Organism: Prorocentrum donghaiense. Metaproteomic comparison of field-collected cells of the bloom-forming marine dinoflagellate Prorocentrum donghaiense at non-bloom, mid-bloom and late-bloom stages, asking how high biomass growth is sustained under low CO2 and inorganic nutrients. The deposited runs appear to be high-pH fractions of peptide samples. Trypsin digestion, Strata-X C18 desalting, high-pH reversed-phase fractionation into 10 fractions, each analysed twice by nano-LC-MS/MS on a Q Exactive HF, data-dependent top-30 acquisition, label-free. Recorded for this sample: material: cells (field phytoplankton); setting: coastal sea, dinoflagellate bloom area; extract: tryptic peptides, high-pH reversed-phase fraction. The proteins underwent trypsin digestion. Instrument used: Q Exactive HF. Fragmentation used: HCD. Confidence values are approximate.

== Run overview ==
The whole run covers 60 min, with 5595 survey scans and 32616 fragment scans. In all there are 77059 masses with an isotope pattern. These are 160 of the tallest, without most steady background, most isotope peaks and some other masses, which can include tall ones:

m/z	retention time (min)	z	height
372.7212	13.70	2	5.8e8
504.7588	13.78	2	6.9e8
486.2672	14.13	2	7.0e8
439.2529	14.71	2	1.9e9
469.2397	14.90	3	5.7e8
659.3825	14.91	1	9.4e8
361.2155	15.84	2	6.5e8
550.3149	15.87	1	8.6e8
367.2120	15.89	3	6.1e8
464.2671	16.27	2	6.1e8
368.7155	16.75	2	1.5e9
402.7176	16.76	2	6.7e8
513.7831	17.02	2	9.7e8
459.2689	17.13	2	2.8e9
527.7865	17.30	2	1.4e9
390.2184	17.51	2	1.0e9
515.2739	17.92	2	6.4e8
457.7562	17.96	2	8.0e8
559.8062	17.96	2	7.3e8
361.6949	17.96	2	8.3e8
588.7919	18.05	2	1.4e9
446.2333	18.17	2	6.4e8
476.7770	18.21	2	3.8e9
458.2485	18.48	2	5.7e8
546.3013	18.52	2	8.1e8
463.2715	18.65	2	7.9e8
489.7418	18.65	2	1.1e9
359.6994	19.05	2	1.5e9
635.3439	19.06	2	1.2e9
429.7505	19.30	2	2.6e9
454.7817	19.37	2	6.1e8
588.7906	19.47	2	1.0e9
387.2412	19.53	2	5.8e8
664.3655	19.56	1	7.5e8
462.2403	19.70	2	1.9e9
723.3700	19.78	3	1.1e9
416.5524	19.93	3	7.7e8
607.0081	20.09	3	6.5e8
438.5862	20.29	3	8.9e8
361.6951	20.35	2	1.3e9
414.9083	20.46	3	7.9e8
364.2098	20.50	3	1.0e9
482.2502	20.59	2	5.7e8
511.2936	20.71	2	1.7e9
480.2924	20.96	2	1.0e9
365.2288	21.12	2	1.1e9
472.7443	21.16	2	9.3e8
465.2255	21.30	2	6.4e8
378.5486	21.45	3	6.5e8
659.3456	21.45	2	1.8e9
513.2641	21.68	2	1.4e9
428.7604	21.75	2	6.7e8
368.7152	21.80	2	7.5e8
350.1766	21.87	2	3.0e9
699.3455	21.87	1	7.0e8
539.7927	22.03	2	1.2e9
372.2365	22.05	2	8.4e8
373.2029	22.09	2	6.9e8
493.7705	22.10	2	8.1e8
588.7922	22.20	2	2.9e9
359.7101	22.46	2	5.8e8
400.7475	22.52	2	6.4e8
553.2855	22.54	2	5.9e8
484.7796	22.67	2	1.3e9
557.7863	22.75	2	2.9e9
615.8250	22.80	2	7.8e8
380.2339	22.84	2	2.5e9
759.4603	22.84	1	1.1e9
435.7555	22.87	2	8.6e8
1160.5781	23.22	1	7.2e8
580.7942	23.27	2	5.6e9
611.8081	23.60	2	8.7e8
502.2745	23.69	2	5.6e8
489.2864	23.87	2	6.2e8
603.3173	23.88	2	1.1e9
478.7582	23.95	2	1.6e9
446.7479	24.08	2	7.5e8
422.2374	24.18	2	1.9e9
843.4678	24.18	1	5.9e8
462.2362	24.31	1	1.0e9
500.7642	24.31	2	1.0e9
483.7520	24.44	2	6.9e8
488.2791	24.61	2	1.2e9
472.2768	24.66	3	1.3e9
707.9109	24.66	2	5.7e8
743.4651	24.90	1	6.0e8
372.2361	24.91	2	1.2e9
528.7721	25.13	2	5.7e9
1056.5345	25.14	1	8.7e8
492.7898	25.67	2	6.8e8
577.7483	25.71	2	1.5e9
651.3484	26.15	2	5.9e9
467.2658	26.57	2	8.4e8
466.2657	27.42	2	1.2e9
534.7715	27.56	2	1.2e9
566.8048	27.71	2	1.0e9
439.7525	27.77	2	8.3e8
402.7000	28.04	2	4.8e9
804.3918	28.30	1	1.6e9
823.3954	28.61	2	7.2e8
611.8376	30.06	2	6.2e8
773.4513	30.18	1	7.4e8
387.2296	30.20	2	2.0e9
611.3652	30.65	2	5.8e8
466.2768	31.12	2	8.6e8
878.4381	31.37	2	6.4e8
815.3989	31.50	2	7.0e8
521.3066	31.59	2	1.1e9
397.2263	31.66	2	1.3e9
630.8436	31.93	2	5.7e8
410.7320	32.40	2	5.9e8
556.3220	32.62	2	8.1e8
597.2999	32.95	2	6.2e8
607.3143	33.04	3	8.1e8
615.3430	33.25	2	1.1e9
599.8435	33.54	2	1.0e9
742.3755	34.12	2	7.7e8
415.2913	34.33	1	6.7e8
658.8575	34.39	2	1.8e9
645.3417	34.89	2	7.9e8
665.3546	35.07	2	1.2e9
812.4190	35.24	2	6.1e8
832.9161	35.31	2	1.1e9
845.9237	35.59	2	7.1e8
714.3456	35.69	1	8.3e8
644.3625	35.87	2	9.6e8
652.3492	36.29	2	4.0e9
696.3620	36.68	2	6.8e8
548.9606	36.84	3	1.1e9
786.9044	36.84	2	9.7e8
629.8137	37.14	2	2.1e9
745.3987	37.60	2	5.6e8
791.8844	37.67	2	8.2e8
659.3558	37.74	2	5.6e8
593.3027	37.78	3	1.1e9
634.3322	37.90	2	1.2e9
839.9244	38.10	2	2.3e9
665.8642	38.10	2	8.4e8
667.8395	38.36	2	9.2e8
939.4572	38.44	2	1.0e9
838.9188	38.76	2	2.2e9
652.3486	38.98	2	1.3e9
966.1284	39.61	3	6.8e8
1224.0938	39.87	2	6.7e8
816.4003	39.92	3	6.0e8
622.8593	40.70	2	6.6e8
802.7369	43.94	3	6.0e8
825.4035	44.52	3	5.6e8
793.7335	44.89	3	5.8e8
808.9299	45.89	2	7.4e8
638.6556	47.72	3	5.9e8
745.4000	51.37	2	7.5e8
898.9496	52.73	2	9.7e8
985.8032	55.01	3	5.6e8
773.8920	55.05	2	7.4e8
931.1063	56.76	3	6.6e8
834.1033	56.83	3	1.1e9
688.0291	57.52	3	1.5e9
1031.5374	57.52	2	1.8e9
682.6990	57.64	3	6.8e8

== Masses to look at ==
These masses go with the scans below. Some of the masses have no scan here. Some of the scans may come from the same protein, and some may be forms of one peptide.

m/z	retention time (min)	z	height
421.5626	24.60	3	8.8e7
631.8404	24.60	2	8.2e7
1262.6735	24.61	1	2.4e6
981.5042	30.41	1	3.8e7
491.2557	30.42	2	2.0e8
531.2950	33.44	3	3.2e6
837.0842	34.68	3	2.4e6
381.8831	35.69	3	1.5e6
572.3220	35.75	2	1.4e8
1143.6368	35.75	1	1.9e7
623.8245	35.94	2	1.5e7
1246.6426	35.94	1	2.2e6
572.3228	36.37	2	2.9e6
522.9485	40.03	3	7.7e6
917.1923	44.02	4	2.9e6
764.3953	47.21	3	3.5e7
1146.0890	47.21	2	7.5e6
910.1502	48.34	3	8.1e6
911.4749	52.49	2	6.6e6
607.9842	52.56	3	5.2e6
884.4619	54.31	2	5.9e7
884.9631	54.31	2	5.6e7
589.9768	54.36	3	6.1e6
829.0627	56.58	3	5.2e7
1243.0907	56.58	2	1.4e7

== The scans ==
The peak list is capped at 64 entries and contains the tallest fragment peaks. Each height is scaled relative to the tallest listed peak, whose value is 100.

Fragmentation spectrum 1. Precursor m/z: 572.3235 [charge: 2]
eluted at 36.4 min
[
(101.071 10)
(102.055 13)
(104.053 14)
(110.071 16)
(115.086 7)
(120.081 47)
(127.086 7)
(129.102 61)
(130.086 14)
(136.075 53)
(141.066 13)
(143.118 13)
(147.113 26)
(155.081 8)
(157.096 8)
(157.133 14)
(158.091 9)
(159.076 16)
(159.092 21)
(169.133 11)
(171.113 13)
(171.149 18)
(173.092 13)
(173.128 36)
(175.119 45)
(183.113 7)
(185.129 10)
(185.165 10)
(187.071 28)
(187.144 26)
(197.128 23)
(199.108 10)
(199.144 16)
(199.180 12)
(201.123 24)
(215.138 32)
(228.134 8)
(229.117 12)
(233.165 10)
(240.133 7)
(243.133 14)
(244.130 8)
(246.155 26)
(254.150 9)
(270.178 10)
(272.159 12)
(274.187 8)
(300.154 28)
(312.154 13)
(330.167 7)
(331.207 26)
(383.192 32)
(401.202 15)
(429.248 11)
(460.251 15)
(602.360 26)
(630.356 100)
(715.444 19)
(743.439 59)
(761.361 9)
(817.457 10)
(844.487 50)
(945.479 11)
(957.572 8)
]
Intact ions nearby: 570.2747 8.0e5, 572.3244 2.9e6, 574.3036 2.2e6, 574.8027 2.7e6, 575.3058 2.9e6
Ion assignments: 175.119 = y1 +R | 274.187 = y2 +V | 331.207 = y3 +G | 602.360 = y6 +GLT | 715.444 = y7 +L | 844.487 = y8 +E | 957.572 = y9 +L | 187.071 = b2 +AD | 300.154 = b3 +L | 158.091 = y1-NH3 | 159.076 = a2 | 272.159 = a3 | 102.055 = imm. E
Peptide: ADLELGLTGVR
P(correct): 0.99
Runners-up: none found
Protein: Uncharacterized protein (PCOR1329_LOCUS51242, A0ABN9USC6, Prorocentrum cordatum)

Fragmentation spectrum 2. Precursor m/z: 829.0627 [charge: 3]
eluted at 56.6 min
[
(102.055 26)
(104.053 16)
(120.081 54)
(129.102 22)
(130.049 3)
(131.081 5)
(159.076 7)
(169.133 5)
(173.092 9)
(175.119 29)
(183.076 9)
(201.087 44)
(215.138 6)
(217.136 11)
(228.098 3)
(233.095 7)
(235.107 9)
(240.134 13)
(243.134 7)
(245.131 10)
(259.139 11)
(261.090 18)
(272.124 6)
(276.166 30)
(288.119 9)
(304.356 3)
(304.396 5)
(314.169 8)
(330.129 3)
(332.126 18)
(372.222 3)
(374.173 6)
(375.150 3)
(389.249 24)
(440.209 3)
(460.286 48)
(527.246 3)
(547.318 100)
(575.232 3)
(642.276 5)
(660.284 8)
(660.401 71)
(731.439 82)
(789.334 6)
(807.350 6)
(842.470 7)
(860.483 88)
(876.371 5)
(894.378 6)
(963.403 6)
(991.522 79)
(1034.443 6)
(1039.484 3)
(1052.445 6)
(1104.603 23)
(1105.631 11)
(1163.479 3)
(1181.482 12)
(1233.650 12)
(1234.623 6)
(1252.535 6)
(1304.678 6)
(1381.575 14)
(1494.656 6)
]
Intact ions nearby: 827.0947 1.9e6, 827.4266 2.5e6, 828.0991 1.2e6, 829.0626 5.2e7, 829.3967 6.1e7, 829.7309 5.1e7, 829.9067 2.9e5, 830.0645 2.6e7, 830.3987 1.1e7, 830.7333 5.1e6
Ion assignments: 175.119 = y1 +R | 276.166 = y2 +T | 389.249 = y3 +L | 460.286 = y4 +A | 547.318 = y5 +S | 660.401 = y6 +L | 731.439 = y7 +A | 860.483 = y8 +E | 991.522 = y9 +M | 1104.603 = y10 +L | 1233.650 = y11 +E | 1304.678 = y12 +A | 660.284 = b6 | 807.350 = b7 +F | 894.378 = b8 +S | 1052.445 = b10 +SA | 1181.482 = b11 +E | 1252.535 = b12 +A | 1381.575 = b13 +E | 1494.656 = b14 +L | 259.139 = y2-NH3 | 372.222 = y3-NH3 | 842.470 = y8-H2O | 240.134 = b2-H2O | 440.209 = b4-H2O | 527.246 = b5-H2O | 642.276 = b6-H2O | 789.334 = b7-H2O | 876.371 = b8-H2O | 963.403 = b9-H2O | 1034.443 = b10-H2O | 1163.479 = b11-H2O | 102.055 = a1 | 131.081 = AS-CO internal | 159.076 = AS internal | 173.092 = EA-CO internal | 183.076 = EA-H2O internal | 201.087 = EA internal | 215.138 = LT internal | 217.136 = LM-CO internal | 233.095 = ME-CO internal | 235.107 = FS internal | 243.134 = EL internal | 245.131 = LM internal | 261.090 = ME internal | 272.124 = AEA internal | 288.119 = EAS internal | 314.169 = AEL internal | 330.129 = EAE internal | 332.126 = MEA internal | 374.173 = ELM internal | 375.150 = SSAE internal | 104.053 = imm. M | 120.081 = imm. F
Peptide: EKEASDFSSAEAELMEALSALTR
P(correct): 0.99
Runners-up: none found
Protein: Uncharacterized protein (PCOR1329_LOCUS51242, A0ABN9USC6, Prorocentrum cordatum)

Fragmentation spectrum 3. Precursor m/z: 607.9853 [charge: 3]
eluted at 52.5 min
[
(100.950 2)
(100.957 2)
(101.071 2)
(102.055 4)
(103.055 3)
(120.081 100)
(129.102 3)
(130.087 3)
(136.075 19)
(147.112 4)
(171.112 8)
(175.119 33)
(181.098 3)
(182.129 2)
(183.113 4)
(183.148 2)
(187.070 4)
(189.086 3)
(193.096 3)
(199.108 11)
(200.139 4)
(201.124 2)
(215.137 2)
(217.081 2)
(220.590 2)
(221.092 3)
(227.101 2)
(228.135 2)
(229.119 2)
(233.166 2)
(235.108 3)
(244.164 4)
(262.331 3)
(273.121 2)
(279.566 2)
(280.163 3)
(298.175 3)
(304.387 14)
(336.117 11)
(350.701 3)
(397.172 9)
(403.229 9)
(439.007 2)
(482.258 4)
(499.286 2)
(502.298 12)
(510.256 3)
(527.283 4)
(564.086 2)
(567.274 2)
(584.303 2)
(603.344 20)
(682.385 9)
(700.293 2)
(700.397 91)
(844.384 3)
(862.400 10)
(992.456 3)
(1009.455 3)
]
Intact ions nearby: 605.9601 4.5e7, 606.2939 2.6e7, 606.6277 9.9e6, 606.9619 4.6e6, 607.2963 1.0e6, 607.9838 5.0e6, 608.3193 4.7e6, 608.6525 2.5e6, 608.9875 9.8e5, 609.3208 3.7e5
Ion assignments: 175.119 = y1 +R | 403.229 = y3 +LD | 502.298 = y4 +V | 603.344 = y5 +T | 700.397 = y6 +P | 350.701 = y6^2 | 228.135 = b2 +QV | 527.283 = b5 +EGI | 584.303 = b6 +G | 862.400 = b8 +YD | 1009.455 = b9 +F | 273.121 = y2-NH3 | 682.385 = y6-H2O | 397.172 = b4-NH3 | 510.256 = b5-NH3 | 567.274 = b6-NH3 | 844.384 = b8-H2O | 101.071 = a1 | 200.139 = a2 | 499.286 = a5 | 171.112 = GI internal | 181.098 = PT-H2O internal | 183.113 = TV-H2O internal | 187.070 = EG internal | 193.096 = GY-CO internal | 199.108 = PT internal | 201.124 = TV internal | 221.092 = GY internal | 229.119 = VE internal | 280.163 = PTV-H2O internal | 298.175 = PTV internal | 336.117 = GYD internal | 102.055 = imm. E | 120.081 = imm. F | 136.075 = imm. Y
Peptide: QVEGIGYDFIPTVLDR
P(correct): 0.99
Runners-up: none found
Protein: Tryptophan synthase beta chain-like PALP domain-containing protein (PCOR1329_LOCUS29382, A0ABN9SG27, Prorocentrum cordatum)

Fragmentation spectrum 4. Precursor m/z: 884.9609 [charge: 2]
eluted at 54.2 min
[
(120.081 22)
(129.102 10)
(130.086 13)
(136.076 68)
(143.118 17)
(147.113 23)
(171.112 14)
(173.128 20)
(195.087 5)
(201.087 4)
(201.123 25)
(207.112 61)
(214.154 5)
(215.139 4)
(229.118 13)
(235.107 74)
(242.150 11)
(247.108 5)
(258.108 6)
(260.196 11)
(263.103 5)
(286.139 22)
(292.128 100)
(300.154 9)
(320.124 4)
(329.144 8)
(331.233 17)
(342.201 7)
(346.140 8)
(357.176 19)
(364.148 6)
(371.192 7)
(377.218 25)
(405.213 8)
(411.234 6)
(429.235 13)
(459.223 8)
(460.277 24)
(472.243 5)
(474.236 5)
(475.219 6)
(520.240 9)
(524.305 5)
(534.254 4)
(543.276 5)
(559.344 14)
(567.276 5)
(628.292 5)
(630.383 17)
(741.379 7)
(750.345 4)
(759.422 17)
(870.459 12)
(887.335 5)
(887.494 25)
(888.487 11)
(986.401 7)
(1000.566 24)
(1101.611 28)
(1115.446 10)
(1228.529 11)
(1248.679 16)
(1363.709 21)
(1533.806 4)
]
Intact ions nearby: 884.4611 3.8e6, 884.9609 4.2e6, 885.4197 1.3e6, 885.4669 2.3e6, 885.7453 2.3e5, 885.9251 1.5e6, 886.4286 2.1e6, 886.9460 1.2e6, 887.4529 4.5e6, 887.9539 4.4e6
Ion assignments: 147.113 = y1 +K | 260.196 = y2 +I | 331.233 = y3 +A | 460.277 = y4 +E | 559.344 = y5 +V | 630.383 = y6 +A | 759.422 = y7 +E | 1000.566 = y9 +IQ | 1101.611 = y10 +T | 1248.679 = y11 +F | 1363.709 = y12 +D | 1533.806 = y14 +GL | 235.107 = b2 +YA | 292.128 = b3 +G | 405.213 = b4 +L | 520.240 = b5 +D | 129.102 = y1-H2O | 130.086 = y1-NH3 | 870.459 = y8-NH3 | 750.345 = b7-H2O | 207.112 = a2 | 377.218 = a4 | 143.118 = GL-CO internal | 171.112 = GL internal | 201.087 = EA internal | 201.123 = LD-CO internal | 214.154 = IQ-CO internal | 215.139 = TI internal | 229.118 = LD internal | 242.150 = IQ internal | 258.108 = QE internal | 263.103 = DF internal | 286.139 = GLD internal | 300.154 = EAV internal | 329.144 = QEA internal | 346.140 = DFT-H2O internal | 357.176 = AGLD internal | 364.148 = DFT internal | 371.192 = IQE internal | 472.243 = TIQE internal | 120.081 = imm. F | 136.076 = imm. Y
Peptide: YAGLDFTIQEAVEAIK selected as M+1
P(correct): 0.99
Runners-up: none found
Protein: Enoyl-[acyl-carrier-protein] reductase (NADH) (PCOR1329_LOCUS30084, A0ABN9SJG9, Prorocentrum cordatum)

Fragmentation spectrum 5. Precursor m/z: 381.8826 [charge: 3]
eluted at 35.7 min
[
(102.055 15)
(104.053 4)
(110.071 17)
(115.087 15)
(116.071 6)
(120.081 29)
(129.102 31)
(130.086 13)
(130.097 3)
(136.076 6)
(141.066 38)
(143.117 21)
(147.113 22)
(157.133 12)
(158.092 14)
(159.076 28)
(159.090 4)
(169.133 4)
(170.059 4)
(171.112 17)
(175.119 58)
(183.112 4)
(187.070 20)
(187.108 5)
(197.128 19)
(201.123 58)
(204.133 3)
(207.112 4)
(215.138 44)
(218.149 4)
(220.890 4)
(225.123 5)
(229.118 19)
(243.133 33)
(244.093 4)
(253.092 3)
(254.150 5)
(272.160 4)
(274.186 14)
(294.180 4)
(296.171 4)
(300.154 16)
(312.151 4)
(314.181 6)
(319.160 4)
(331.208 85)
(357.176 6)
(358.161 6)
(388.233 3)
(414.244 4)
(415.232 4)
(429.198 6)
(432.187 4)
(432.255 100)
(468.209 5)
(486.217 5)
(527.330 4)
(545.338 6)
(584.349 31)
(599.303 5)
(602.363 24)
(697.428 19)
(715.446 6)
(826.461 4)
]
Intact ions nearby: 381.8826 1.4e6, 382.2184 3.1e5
Same neutral mass as scan 1, at another charge. Shared peaks include scan 1's b2, b3, y1, y2, y3, y6 and y7.
Ion assignments: 175.119 = y1 +R | 274.186 = y2 +V | 331.208 = y3 +G | 432.255 = y4 +T | 545.338 = y5 +L | 602.363 = y6 +G | 715.446 = y7 +L | 187.070 = b2 +AD | 300.154 = b3 +L | 429.198 = b4 +E | 599.303 = b6 +LG | 158.092 = y1-NH3 | 314.181 = y3-NH3 | 414.244 = y4-H2O | 415.232 = y4-NH3 | 527.330 = y5-H2O | 584.349 = y6-H2O | 697.428 = y7-H2O | 159.076 = a2 | 272.160 = a3 | 143.117 = LG-CO internal | 171.112 = LG internal | 197.128 = LT-H2O internal | 201.123 = DL-CO internal | 215.138 = LT internal | 225.123 = LE-H2O internal | 229.118 = DL internal | 243.133 = LE internal | 358.161 = DLE internal | 102.055 = imm. E
Peptide: ADLELGLTGVR
P(correct): 0.99
Runners-up: none found
Protein: Uncharacterized protein (PCOR1329_LOCUS51242, A0ABN9USC6, Prorocentrum cordatum)

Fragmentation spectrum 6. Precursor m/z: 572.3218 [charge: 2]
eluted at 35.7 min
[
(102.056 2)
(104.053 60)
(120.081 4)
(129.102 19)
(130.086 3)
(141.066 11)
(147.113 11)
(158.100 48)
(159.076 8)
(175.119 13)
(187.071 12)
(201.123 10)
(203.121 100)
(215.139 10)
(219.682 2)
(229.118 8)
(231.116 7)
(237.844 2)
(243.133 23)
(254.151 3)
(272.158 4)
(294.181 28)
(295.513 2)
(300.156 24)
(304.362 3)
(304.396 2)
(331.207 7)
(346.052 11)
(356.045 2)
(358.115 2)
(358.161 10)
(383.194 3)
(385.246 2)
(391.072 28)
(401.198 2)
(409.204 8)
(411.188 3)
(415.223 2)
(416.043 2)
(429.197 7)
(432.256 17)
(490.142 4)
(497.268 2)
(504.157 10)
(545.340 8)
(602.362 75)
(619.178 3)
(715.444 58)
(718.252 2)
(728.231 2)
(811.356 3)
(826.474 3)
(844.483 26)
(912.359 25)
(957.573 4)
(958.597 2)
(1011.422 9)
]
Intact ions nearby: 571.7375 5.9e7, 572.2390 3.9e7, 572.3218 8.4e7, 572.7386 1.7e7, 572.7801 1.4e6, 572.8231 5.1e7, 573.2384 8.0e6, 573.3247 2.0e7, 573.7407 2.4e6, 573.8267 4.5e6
The same neutral mass as scan 5, in a different charge state and at about the same time. Shared peaks include scan 5's b3, b4, y1, y3, y4, y5, y6 and y7.
Ion assignments: 175.119 = y1 +R | 331.207 = y3 +GV | 432.256 = y4 +T | 545.340 = y5 +L | 602.362 = y6 +G | 715.444 = y7 +L | 844.483 = y8 +E | 957.573 = y9 +L | 187.071 = b2 +AD | 300.156 = b3 +L | 429.197 = b4 +E | 826.474 = y8-H2O | 411.188 = b4-H2O | 159.076 = a2 | 272.158 = a3 | 358.161 = DLE internal | 385.246 = LGLT internal | 102.056 = imm. E
Peptide: ADLELGLTGVR
P(correct): 0.99
Runners-up: none found
Protein: Uncharacterized protein (PCOR1329_LOCUS51242, A0ABN9USC6, Prorocentrum cordatum)

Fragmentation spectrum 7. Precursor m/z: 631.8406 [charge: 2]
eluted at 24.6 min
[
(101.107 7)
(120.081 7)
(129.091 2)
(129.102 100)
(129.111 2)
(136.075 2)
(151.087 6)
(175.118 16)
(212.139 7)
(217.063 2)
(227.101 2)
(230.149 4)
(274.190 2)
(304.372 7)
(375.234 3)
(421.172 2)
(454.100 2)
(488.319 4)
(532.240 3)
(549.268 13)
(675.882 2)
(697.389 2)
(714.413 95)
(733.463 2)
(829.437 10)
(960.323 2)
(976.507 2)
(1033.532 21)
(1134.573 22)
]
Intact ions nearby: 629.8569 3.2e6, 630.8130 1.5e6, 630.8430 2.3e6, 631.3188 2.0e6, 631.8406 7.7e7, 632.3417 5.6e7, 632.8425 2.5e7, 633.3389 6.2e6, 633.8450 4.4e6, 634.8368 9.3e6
Ion assignments: 175.118 = y1 +R | 274.190 = y2 +V | 375.234 = y3 +T | 488.319 = y4 +I | 714.413 = y6 +PE | 829.437 = y7 +D | 976.507 = y8 +F | 1033.532 = y9 +G | 1134.573 = y10 +T | 230.149 = b2 +KT | 549.268 = b5 +GFD | 697.389 = y6-NH3 | 212.139 = b2-H2O | 532.240 = b5-NH3 | 101.107 = a1 | 227.101 = PE internal | 421.172 = TGFD internal | 120.081 = imm. F
Peptide: KTGFDPEITVR
P(correct): 0.99
Runners-up: none found
Protein: Tryptophan synthase beta chain-like PALP domain-containing protein (PCOR1329_LOCUS29382, A0ABN9SG27, Prorocentrum cordatum)

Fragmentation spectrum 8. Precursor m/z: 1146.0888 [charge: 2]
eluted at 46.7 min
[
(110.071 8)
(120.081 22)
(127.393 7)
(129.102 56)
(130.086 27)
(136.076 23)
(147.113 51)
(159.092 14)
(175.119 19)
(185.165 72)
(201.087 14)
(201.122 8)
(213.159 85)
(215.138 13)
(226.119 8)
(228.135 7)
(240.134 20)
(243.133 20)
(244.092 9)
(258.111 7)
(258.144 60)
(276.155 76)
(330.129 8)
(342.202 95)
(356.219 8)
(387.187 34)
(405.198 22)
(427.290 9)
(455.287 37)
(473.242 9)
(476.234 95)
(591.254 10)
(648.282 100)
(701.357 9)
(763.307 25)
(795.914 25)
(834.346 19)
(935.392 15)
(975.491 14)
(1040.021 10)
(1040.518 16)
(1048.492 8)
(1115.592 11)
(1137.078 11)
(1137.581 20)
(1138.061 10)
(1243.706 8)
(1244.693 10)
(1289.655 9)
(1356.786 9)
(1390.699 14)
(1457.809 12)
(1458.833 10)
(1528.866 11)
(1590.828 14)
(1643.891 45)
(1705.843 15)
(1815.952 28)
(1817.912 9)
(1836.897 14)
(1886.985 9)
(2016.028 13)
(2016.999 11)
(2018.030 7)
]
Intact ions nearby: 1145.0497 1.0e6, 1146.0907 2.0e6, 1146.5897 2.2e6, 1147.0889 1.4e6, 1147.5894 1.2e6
Ion assignments: no assignments
Peptide: none found

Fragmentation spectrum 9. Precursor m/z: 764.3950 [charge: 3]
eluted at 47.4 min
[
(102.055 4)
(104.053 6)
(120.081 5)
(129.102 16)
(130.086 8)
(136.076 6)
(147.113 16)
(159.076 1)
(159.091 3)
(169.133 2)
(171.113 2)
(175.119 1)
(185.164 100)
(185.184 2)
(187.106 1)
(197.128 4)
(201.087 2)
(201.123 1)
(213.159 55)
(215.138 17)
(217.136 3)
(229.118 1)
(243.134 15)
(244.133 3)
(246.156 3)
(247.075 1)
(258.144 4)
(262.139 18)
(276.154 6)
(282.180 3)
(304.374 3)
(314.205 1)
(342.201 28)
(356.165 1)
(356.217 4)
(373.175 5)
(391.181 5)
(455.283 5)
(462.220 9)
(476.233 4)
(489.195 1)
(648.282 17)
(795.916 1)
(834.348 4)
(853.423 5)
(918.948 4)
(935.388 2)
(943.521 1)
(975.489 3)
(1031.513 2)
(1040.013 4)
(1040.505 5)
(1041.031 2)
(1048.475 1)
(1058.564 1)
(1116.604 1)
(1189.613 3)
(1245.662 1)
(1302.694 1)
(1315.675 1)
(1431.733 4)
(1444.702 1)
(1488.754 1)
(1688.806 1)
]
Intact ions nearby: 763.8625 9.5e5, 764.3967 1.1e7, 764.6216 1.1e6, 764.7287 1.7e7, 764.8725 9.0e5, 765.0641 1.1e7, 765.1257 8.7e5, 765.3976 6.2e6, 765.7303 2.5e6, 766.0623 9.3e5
Ion assignments: no assignments
Peptide: not identified

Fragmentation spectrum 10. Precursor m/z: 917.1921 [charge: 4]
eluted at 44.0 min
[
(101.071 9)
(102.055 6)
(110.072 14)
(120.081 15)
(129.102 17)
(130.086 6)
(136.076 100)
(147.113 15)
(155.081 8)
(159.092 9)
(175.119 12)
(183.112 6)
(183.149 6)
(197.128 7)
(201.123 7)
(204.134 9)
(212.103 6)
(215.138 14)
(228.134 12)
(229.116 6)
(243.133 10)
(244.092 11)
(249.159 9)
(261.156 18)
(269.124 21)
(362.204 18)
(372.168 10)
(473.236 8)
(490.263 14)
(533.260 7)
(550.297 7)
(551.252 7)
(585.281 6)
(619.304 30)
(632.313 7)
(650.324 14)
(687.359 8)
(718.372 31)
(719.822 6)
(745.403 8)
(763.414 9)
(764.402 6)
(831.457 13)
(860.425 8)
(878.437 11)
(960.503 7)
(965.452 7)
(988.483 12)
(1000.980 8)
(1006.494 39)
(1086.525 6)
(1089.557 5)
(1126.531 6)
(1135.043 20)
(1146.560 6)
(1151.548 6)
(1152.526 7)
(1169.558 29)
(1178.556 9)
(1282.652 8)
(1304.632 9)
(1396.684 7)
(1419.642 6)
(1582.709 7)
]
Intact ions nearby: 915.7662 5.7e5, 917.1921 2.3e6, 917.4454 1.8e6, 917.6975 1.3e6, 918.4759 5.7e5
Ion assignments: 147.113 = y1 +K | 204.134 = y2 +G | 261.156 = y3 +G | 362.204 = y4 +T | 490.263 = y5 +Q | 619.304 = y6 +E | 718.372 = y7 +V | 831.457 = y8 +I | 960.503 = y9 +E | 1146.560 = y11 +GE | 1304.632 = y13 +GT | 1582.709 = y15 +YD | 1000.980 = y19^2 | 1135.043 = y22^2 +PGN | 243.133 = b2 +EL | 551.252 = b5 +NGH | 650.324 = b6 +V | 763.414 = b7 +L | 878.437 = b8 +D | 1006.494 = b9 +Q | 1169.558 = b10 +Y | 585.281 = b10^2 | 1282.652 = b11 +L | 1396.684 = b12 +N | 129.102 = y1-H2O | 130.086 = y1-NH3 | 473.236 = y5-NH3 | 1126.531 = y22-NH3^2 | 632.313 = b6-H2O | 745.403 = b7-H2O | 860.425 = b8-H2O | 988.483 = b9-H2O | 1151.548 = b10-H2O | 1152.526 = b10-NH3 | 102.055 = a1 | 215.138 = a2 | 155.081 = PG internal | 201.123 = LD-CO internal | 212.103 = NP internal | 228.134 = LN internal | 229.116 = LD internal | 244.092 = DQ internal | 269.124 = NPG internal | 372.168 = AHY internal | 550.297 = PGNPLA internal | 101.071 = imm. Q | 110.072 = imm. H | 136.076 = imm. Y
Peptide: ELNGHVLDQYLNPGNPLAHYDGTGEEIVEQTGGK selected as M+1
P(correct): 0.95
Runners-up: none found
Protein: Tryptophan synthase beta chain-like PALP domain-containing protein (PCOR1329_LOCUS29382, A0ABN9SG27, Prorocentrum cordatum)

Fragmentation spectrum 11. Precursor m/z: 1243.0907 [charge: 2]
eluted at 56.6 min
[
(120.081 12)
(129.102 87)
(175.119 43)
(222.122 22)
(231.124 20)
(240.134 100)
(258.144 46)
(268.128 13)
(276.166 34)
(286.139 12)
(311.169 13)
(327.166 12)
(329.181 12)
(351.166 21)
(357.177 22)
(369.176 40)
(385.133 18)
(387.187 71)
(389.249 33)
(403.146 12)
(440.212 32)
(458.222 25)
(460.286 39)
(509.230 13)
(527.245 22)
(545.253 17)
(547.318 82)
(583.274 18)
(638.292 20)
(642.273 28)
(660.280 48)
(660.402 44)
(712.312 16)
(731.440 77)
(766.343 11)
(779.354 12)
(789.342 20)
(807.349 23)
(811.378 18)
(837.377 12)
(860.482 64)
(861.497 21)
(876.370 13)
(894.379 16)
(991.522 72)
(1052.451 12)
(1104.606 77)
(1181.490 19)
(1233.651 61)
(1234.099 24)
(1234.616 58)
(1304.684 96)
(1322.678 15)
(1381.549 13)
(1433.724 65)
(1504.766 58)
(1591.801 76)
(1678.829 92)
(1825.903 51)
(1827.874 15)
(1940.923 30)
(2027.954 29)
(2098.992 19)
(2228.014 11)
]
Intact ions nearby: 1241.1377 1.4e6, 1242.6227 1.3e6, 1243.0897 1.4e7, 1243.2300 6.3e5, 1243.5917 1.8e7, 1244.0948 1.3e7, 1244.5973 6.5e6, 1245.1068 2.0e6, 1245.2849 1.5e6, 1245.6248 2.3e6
The same neutral mass as scan 2, in a different charge state and at about the same time. Shared peaks include scan 2's y5, y6, y7, y8, y9, y10, y11 and y12.
Ion assignments: 175.119 = y1 +R | 276.166 = y2 +T | 389.249 = y3 +L | 460.286 = y4 +A | 547.318 = y5 +S | 660.402 = y6 +L | 731.440 = y7 +A | 860.482 = y8 +E | 991.522 = y9 +M | 1104.606 = y10 +L | 1233.651 = y11 +E | 1304.684 = y12 +A | 1433.724 = y13 +E | 1504.766 = y14 +A | 1591.801 = y15 +S | 1678.829 = y16 +S | 1825.903 = y17 +F | 1940.923 = y18 +D | 2027.954 = y19 +S | 2098.992 = y20 +A | 2228.014 = y21 +E | 258.144 = b2 +EK | 387.187 = b3 +E | 458.222 = b4 +A | 545.253 = b5 +S | 660.280 = b6 +D | 807.349 = b7 +F | 894.379 = b8 +S | 1052.451 = b10 +SA | 1181.490 = b11 +E | 240.134 = b2-H2O | 369.176 = b3-H2O | 440.212 = b4-H2O | 527.245 = b5-H2O | 642.273 = b6-H2O | 789.342 = b7-H2O | 876.370 = b8-H2O | 779.354 = a7 | 311.169 = KEA-H2O internal | 329.181 = KEA internal | 403.146 = EASD internal | 120.081 = imm. F
Peptide: EKEASDFSSAEAELMEALSALTR
P(correct): 0.99
Runners-up: none found
Protein: Uncharacterized protein (PCOR1329_LOCUS51242, A0ABN9USC6, Prorocentrum cordatum)

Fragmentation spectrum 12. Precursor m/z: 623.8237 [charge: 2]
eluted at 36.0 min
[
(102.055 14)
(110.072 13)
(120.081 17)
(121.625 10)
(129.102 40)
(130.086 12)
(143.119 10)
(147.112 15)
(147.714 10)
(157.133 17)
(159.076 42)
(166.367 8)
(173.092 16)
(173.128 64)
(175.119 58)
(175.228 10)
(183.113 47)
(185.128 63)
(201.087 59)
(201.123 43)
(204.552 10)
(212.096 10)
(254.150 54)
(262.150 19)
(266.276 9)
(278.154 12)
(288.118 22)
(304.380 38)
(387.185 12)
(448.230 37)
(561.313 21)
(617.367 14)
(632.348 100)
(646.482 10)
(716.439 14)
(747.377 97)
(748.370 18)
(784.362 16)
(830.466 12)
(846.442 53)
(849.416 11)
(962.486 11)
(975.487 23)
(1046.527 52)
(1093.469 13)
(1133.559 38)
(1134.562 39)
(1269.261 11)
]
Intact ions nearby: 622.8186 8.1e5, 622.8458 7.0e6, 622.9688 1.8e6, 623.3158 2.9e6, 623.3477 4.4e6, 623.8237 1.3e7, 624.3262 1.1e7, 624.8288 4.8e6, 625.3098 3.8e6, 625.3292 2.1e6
Ion assignments: 175.119 = y1 +R | 448.230 = y3 +SW | 561.313 = y4 +I | 632.348 = y5 +A | 747.377 = y6 +D | 846.442 = y7 +V | 975.487 = y8 +E | 1046.527 = y9 +A | 1133.559 = y10 +S | 201.123 = b2 +LS | 183.113 = b2-H2O | 254.150 = b3-H2O | 173.128 = a2 | 157.133 = AI-CO internal | 159.076 = SA internal | 173.092 = AE-CO internal | 185.128 = AI internal | 201.087 = AE internal | 288.118 = SAE internal | 387.185 = SAEV internal | 102.055 = imm. E | 1134.562 = y10 iso1
Peptide: LSAEVDAISWR
P(correct): 0.99
Runners-up: none found
Protein: Uncharacterized protein (PCOR1329_LOCUS15321, A0ABN9QYS8, Prorocentrum cordatum)

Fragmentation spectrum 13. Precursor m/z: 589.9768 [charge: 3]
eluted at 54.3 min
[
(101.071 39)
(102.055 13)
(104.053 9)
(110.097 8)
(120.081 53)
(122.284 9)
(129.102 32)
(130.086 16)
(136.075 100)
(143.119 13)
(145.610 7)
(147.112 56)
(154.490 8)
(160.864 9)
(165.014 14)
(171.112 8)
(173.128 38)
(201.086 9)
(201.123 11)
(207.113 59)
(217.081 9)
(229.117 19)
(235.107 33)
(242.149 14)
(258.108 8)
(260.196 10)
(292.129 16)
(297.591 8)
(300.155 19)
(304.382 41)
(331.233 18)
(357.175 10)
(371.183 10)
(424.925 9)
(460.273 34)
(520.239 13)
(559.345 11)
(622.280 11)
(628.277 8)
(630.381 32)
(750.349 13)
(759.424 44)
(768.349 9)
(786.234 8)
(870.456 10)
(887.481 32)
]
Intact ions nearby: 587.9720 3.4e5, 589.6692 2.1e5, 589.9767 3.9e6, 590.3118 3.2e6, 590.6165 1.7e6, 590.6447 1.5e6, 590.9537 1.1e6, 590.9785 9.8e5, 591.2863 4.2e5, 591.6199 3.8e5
Ion assignments: 147.112 = y1 +K | 260.196 = y2 +I | 331.233 = y3 +A | 460.273 = y4 +E | 559.345 = y5 +V | 630.381 = y6 +A | 759.424 = y7 +E | 887.481 = y8 +Q | 235.107 = b2 +YA | 292.129 = b3 +G | 520.239 = b5 +LD | 768.349 = b7 +FT | 129.102 = y1-H2O | 130.086 = y1-NH3 | 870.456 = y8-NH3 | 750.349 = b7-H2O | 207.113 = a2 | 143.119 = GL-CO internal | 171.112 = GL internal | 201.086 = EA internal | 201.123 = LD-CO internal | 229.117 = LD internal | 242.149 = IQ internal | 258.108 = QE internal | 300.155 = EAV internal | 357.175 = AGLD internal | 101.071 = imm. Q | 102.055 = imm. E | 120.081 = imm. F | 136.075 = imm. Y
Peptide: YAGLDFTIQEAVEAIK
P(correct): 0.99
Runners-up: none found
Protein: Enoyl-[acyl-carrier-protein] reductase (NADH) (PCOR1329_LOCUS30084, A0ABN9SJG9, Prorocentrum cordatum)

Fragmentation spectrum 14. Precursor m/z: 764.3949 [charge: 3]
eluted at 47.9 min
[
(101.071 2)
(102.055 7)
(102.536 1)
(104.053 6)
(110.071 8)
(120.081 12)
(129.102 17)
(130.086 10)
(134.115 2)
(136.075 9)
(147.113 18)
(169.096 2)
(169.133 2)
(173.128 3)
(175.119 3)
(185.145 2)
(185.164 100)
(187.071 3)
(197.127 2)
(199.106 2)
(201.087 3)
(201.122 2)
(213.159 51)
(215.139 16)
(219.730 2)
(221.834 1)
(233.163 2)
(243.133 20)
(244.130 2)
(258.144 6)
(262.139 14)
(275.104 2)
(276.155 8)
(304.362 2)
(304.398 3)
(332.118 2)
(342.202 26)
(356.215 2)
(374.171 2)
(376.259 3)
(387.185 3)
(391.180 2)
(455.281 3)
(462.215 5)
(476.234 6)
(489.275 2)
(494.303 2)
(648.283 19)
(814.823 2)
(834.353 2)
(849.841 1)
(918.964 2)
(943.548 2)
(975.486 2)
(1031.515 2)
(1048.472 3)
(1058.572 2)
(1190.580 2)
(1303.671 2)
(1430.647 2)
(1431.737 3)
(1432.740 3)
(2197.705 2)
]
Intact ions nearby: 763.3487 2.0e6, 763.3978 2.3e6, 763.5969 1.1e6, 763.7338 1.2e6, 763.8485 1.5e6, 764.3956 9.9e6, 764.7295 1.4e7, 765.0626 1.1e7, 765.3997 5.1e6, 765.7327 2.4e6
Ion assignments: no assignments
Peptide: none found

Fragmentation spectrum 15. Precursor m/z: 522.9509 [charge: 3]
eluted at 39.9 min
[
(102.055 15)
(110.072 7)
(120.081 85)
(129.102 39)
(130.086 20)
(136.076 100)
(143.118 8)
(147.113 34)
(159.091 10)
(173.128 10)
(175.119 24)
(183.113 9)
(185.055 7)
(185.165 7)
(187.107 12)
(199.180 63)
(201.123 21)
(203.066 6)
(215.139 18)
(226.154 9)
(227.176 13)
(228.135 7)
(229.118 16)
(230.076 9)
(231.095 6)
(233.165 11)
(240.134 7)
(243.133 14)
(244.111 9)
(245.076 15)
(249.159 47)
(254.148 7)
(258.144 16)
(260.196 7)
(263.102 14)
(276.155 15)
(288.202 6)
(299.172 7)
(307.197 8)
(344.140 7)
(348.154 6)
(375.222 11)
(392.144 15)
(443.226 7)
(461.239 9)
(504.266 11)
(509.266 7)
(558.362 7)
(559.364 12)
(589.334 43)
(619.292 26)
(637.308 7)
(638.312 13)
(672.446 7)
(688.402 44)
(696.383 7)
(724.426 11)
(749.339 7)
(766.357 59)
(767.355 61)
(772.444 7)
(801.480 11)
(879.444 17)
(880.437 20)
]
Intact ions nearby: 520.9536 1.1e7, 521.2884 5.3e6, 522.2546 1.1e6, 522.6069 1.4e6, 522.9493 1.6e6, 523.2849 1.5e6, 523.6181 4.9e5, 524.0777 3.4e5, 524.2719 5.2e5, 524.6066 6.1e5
Ion assignments: 147.113 = y1 +K | 276.155 = y2 +E | 375.222 = y3 +V | 504.266 = y4 +E | 619.292 = y5 +D | 766.357 = y6 +F | 879.444 = y7 +L | 226.154 = b2 +KP | 589.334 = b5 +YSL | 688.402 = b6 +V | 801.480 = b7 +L | 129.102 = y1-H2O | 130.086 = y1-NH3 | 258.144 = y2-H2O | 749.339 = y6-NH3 | 173.128 = SL-CO internal | 183.113 = SL-H2O internal | 201.123 = SL internal | 229.118 = EV internal | 245.076 = DE internal | 263.102 = FD internal | 348.154 = PYS internal | 392.144 = FDE internal | 461.239 = PYSL internal | 102.055 = imm. E | 120.081 = imm. F | 136.076 = imm. Y
Peptide: KPYSLVLFDEVEK
P(correct): 0.99
Runners-up: none found
Protein: Clp ATPase C-terminal domain-containing protein (PCOR1329_LOCUS70999, A0ABN9X046, Prorocentrum cordatum)

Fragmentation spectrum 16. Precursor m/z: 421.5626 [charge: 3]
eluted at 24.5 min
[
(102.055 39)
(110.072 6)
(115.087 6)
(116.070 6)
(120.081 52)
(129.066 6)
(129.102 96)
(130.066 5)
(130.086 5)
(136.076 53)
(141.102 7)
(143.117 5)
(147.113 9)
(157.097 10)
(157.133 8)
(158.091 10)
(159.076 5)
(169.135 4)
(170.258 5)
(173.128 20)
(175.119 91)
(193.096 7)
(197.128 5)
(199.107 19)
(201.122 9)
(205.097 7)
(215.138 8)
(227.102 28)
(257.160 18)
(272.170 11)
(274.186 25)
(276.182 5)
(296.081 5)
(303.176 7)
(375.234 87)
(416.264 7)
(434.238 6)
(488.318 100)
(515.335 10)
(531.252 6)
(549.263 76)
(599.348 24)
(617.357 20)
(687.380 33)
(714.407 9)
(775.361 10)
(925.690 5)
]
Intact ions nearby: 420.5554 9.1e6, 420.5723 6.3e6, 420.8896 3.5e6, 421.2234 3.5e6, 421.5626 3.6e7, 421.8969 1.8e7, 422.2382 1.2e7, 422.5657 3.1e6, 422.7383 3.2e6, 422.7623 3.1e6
The same neutral mass as scan 7, in a different charge state and at about the same time. The peaks in common include scan 7's b5, y1, y2, y3, y4 and y6.
Ion assignments: 175.119 = y1 +R | 274.186 = y2 +V | 375.234 = y3 +T | 488.318 = y4 +I | 617.357 = y5 +E | 714.407 = y6 +P | 434.238 = b4 | 549.263 = b5 +D | 775.361 = b7 +PE | 158.091 = y1-NH3 | 257.160 = y2-NH3 | 599.348 = y5-H2O | 531.252 = b5-H2O | 159.076 = TG internal | 173.128 = TV-CO internal | 197.128 = IT-H2O internal | 199.107 = PE-CO internal | 201.122 = TV internal | 205.097 = GF internal | 215.138 = IT internal | 227.102 = PE internal | 102.055 = imm. E | 120.081 = imm. F
Peptide: KTGFDPEITVR
P(correct): 0.99
Runners-up: none found
Protein: Tryptophan synthase beta chain-like PALP domain-containing protein (PCOR1329_LOCUS29382, A0ABN9SG27, Prorocentrum cordatum)

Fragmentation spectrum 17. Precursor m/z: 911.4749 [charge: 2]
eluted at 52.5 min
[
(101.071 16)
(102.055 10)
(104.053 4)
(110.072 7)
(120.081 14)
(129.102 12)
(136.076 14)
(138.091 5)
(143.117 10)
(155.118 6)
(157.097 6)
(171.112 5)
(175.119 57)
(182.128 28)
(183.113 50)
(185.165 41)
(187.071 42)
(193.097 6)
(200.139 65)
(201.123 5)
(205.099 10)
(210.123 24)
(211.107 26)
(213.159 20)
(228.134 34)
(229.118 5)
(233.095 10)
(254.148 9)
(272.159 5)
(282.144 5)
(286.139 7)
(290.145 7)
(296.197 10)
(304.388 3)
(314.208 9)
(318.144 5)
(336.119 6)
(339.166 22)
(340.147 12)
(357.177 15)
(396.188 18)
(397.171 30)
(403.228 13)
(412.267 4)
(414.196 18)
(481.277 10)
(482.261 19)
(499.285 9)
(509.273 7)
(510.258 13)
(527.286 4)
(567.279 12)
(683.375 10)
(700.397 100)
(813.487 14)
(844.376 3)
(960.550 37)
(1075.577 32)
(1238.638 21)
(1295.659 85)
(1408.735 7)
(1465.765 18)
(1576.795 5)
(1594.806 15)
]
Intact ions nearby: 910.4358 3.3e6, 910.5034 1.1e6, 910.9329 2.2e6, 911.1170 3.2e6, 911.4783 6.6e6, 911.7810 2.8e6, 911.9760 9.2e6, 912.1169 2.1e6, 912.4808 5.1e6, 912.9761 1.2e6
The same neutral mass as scan 3, in a different charge state and at about the same time. The peaks in common include scan 3's b2, b5, y1, y3 and y6.
Ion assignments: 175.119 = y1 +R | 290.145 = y2 +D | 403.228 = y3 +L | 700.397 = y6 +PTV | 813.487 = y7 +I | 960.550 = y8 +F | 1075.577 = y9 +D | 1238.638 = y10 +Y | 1295.659 = y11 +G | 1408.735 = y12 +I | 1465.765 = y13 +G | 1594.806 = y14 +E | 228.134 = b2 +QV | 357.177 = b3 +E | 414.196 = b4 +G | 527.286 = b5 +I | 683.375 = y6-NH3 | 1576.795 = y14-H2O | 210.123 = b2-H2O | 211.107 = b2-NH3 | 339.166 = b3-H2O | 340.147 = b3-NH3 | 396.188 = b4-H2O | 397.171 = b4-NH3 | 509.273 = b5-H2O | 510.258 = b5-NH3 | 567.279 = b6-NH3 | 844.376 = b8-H2O | 101.071 = a1 | 200.139 = a2 | 499.285 = a5 | 143.117 = GI-CO internal | 171.112 = GI internal | 183.113 = TV-H2O internal | 185.165 = VL-CO internal | 187.071 = EG internal | 201.123 = TV internal | 213.159 = VL internal | 229.118 = VE internal | 286.139 = VEG internal | 296.197 = TVL-H2O internal | 314.208 = TVL internal | 336.119 = GYD internal | 102.055 = imm. E | 120.081 = imm. F | 136.076 = imm. Y
Peptide: QVEGIGYDFIPTVLDR
P(correct): 0.99
Runners-up: none found
Protein: Tryptophan synthase beta chain-like PALP domain-containing protein (PCOR1329_LOCUS29382, A0ABN9SG27, Prorocentrum cordatum)

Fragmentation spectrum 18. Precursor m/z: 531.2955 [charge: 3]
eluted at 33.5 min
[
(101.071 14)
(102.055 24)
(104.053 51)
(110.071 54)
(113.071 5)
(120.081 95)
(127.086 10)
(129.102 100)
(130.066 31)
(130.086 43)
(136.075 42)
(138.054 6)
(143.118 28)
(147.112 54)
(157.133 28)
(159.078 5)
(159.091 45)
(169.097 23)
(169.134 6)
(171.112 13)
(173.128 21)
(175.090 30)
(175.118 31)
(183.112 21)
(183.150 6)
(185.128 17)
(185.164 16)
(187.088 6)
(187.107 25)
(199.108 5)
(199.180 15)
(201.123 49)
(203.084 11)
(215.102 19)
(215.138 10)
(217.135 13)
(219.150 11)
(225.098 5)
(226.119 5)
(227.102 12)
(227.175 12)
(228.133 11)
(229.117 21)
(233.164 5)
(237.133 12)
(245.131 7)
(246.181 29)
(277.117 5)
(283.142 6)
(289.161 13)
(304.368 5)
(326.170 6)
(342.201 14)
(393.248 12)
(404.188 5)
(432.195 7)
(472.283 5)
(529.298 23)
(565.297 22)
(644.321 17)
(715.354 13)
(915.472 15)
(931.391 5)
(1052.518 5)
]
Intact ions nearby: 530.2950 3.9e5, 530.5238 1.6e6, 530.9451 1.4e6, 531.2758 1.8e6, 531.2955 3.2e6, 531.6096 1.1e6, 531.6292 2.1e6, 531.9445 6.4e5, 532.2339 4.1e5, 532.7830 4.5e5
Ion assignments: 147.112 = y1 +K | 246.181 = y2 +V | 472.283 = y4 +PE | 529.298 = y5 +G | 644.321 = y6 +N(deam) | 715.354 = y7 +A | 915.472 = y9 +SL | 1052.518 = y10 +H | 215.102 = b2 +VD | 129.102 = y1-H2O | 130.086 = y1-NH3 | 228.133 = y4-NH3^2 | 187.107 = a2 | 326.170 = PEV internal | 342.201 = DIL internal | 102.055 = imm. E | 110.071 = imm. H
Peptide: VDILVHSLAN(deam)GPEVK
P(correct): 0.99
Runners-up: none found
Protein: Enoyl-[acyl-carrier-protein] reductase (NADH) (PCOR1329_LOCUS30084, A0ABN9SJG9, Prorocentrum cordatum)

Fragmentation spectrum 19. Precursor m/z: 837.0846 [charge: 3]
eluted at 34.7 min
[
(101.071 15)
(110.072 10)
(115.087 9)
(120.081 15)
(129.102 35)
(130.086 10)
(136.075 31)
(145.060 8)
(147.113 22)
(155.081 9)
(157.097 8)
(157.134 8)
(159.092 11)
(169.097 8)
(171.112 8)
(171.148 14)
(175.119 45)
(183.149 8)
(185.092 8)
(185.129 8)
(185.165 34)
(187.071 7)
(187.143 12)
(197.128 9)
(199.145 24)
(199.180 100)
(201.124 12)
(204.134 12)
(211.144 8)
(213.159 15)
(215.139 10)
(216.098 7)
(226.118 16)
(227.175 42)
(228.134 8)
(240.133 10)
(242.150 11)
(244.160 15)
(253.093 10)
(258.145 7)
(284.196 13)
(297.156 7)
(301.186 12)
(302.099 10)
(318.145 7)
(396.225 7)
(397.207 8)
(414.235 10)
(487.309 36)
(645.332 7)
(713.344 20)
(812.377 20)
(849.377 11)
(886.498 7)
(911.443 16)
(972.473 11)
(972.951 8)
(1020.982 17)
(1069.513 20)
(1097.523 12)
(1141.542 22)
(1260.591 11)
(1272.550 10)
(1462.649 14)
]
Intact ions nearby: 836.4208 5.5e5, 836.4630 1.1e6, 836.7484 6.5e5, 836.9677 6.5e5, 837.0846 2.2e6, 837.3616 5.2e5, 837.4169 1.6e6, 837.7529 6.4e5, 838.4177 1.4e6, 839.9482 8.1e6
Ion assignments: 175.119 = y1 +R | 645.332 = y11^2 | 972.473 = y17^2 | 1020.982 = y18^2 +P | 1069.513 = y19^2 +P | 1141.542 = y21^2 +GS | 227.175 = b2 +LI | 284.196 = b3 +G | 199.180 = a2 | 240.133 = IGS-H2O internal | 258.145 = IGS internal | 318.145 = PGY internal | 101.071 = imm. Q | 136.075 = imm. Y
Peptide: LIGSPPGYVGYDEDSQLTDGIRR selected as M+1
P(correct): 0.90
Runners-up: none found
Protein: Clp ATPase C-terminal domain-containing protein (PCOR1329_LOCUS70999, A0ABN9X046, Prorocentrum cordatum)

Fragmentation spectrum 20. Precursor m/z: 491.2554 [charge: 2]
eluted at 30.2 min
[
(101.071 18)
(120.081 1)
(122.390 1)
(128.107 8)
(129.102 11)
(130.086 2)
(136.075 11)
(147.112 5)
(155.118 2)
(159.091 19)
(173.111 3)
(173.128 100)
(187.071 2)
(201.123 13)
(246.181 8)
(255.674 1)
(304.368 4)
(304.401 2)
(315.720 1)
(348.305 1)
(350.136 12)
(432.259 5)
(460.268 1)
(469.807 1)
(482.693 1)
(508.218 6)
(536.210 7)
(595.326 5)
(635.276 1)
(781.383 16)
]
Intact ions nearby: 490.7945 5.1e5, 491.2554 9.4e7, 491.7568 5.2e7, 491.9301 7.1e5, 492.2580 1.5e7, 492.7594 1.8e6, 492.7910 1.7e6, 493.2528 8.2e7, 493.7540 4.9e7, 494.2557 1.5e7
Ion assignments: 147.112 = y1 +K | 246.181 = y2 +V | 432.259 = y3 +W | 595.326 = y4 +Y | 781.383 = y6 +AD | 201.123 = b2 +TV | 129.102 = y1-H2O | 130.086 = y1-NH3 | 173.128 = a2 | 187.071 = AD internal | 350.136 = ADY internal | 536.210 = ADYW internal | 136.075 = imm. Y | 159.091 = imm. W
Peptide: TVADYWVK
P(correct): 0.90
Runners-up: none found
Protein: Tryptophan synthase beta chain-like PALP domain-containing protein (PCOR1329_LOCUS29382, A0ABN9SG27, Prorocentrum cordatum)

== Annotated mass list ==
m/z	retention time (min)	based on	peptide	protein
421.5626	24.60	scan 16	KTGFDPEITVR	Tryptophan synthase beta chain-like PALP domain-containing protein (A0ABN9SG27)
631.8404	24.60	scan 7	KTGFDPEITVR	Tryptophan synthase beta chain-like PALP domain-containing protein (A0ABN9SG27)
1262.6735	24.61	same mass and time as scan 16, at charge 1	KTGFDPEITVR	Tryptophan synthase beta chain-like PALP domain-containing protein (A0ABN9SG27)
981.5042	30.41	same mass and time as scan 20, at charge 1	TVADYWVK	Tryptophan synthase beta chain-like PALP domain-containing protein (A0ABN9SG27)
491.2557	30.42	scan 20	TVADYWVK	Tryptophan synthase beta chain-like PALP domain-containing protein (A0ABN9SG27)
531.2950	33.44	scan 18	VDILVHSLAN(deam)GPEVK	Enoyl-[acyl-carrier-protein] reductase (NADH) (A0ABN9SJG9)
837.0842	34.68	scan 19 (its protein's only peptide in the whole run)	LIGSPPGYVGYDEDSQLTDGIRR selected as M+1	Clp ATPase C-terminal domain-containing protein (A0ABN9X046) (rests on one peptide)
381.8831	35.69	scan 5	ADLELGLTGVR	Uncharacterized protein (A0ABN9USC6)
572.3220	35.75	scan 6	ADLELGLTGVR	Uncharacterized protein (A0ABN9USC6)
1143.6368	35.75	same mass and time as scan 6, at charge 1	ADLELGLTGVR	Uncharacterized protein (A0ABN9USC6)
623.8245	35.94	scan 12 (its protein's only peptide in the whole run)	LSAEVDAISWR	Uncharacterized protein (A0ABN9QYS8) (rests on one peptide)
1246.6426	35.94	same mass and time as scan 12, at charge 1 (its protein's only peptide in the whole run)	LSAEVDAISWR	Uncharacterized protein (A0ABN9QYS8) (rests on one peptide)
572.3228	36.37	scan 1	ADLELGLTGVR	Uncharacterized protein (A0ABN9USC6)
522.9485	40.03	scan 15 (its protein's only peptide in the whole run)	KPYSLVLFDEVEK	Clp ATPase C-terminal domain-containing protein (A0ABN9X046) (rests on one peptide)
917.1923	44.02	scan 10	ELNGHVLDQYLNPGNPLAHYDGTGEEIVEQTGGK selected as M+1	Tryptophan synthase beta chain-like PALP domain-containing protein (A0ABN9SG27)
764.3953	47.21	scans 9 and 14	no label	-
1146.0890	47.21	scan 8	no label	-
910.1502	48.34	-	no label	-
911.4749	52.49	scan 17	QVEGIGYDFIPTVLDR	Tryptophan synthase beta chain-like PALP domain-containing protein (A0ABN9SG27)
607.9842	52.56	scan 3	QVEGIGYDFIPTVLDR	Tryptophan synthase beta chain-like PALP domain-containing protein (A0ABN9SG27)
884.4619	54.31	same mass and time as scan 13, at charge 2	YAGLDFTIQEAVEAIK	Enoyl-[acyl-carrier-protein] reductase (NADH) (A0ABN9SJG9)
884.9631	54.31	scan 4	YAGLDFTIQEAVEAIK selected as M+1	Enoyl-[acyl-carrier-protein] reductase (NADH) (A0ABN9SJG9)
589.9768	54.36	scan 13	YAGLDFTIQEAVEAIK	Enoyl-[acyl-carrier-protein] reductase (NADH) (A0ABN9SJG9)
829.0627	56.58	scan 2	EKEASDFSSAEAELMEALSALTR	Uncharacterized protein (A0ABN9USC6)
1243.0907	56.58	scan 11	EKEASDFSSAEAELMEALSALTR	Uncharacterized protein (A0ABN9USC6)

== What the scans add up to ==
- Scans 1, 2, 5, 6 and 11: 2 peptides of Uncharacterized protein (PCOR1329_LOCUS51242, A0ABN9USC6, Prorocentrum cordatum). These scans cover residues 119-141 and 510-520 of its 703 residues.
- Scans 3, 7, 10, 16, 17 and 20: 4 peptides of Tryptophan synthase beta chain-like PALP domain-containing protein (PCOR1329_LOCUS29382, A0ABN9SG27, Prorocentrum cordatum). These scans cover residues 219-252, 314-337 and 407-417 of its 433 residues.
- Scans 4, 13 and 18: 2 peptides of Enoyl-[acyl-carrier-protein] reductase (NADH) (PCOR1329_LOCUS30084, A0ABN9SJG9, Prorocentrum cordatum). These scans cover residues 109-124 and 130-144 of its 491 residues.
- Scans 15 and 19: 2 peptides of Clp ATPase C-terminal domain-containing protein (PCOR1329_LOCUS70999, A0ABN9X046, Prorocentrum cordatum). These scans cover residues 18-53 of its 274 residues.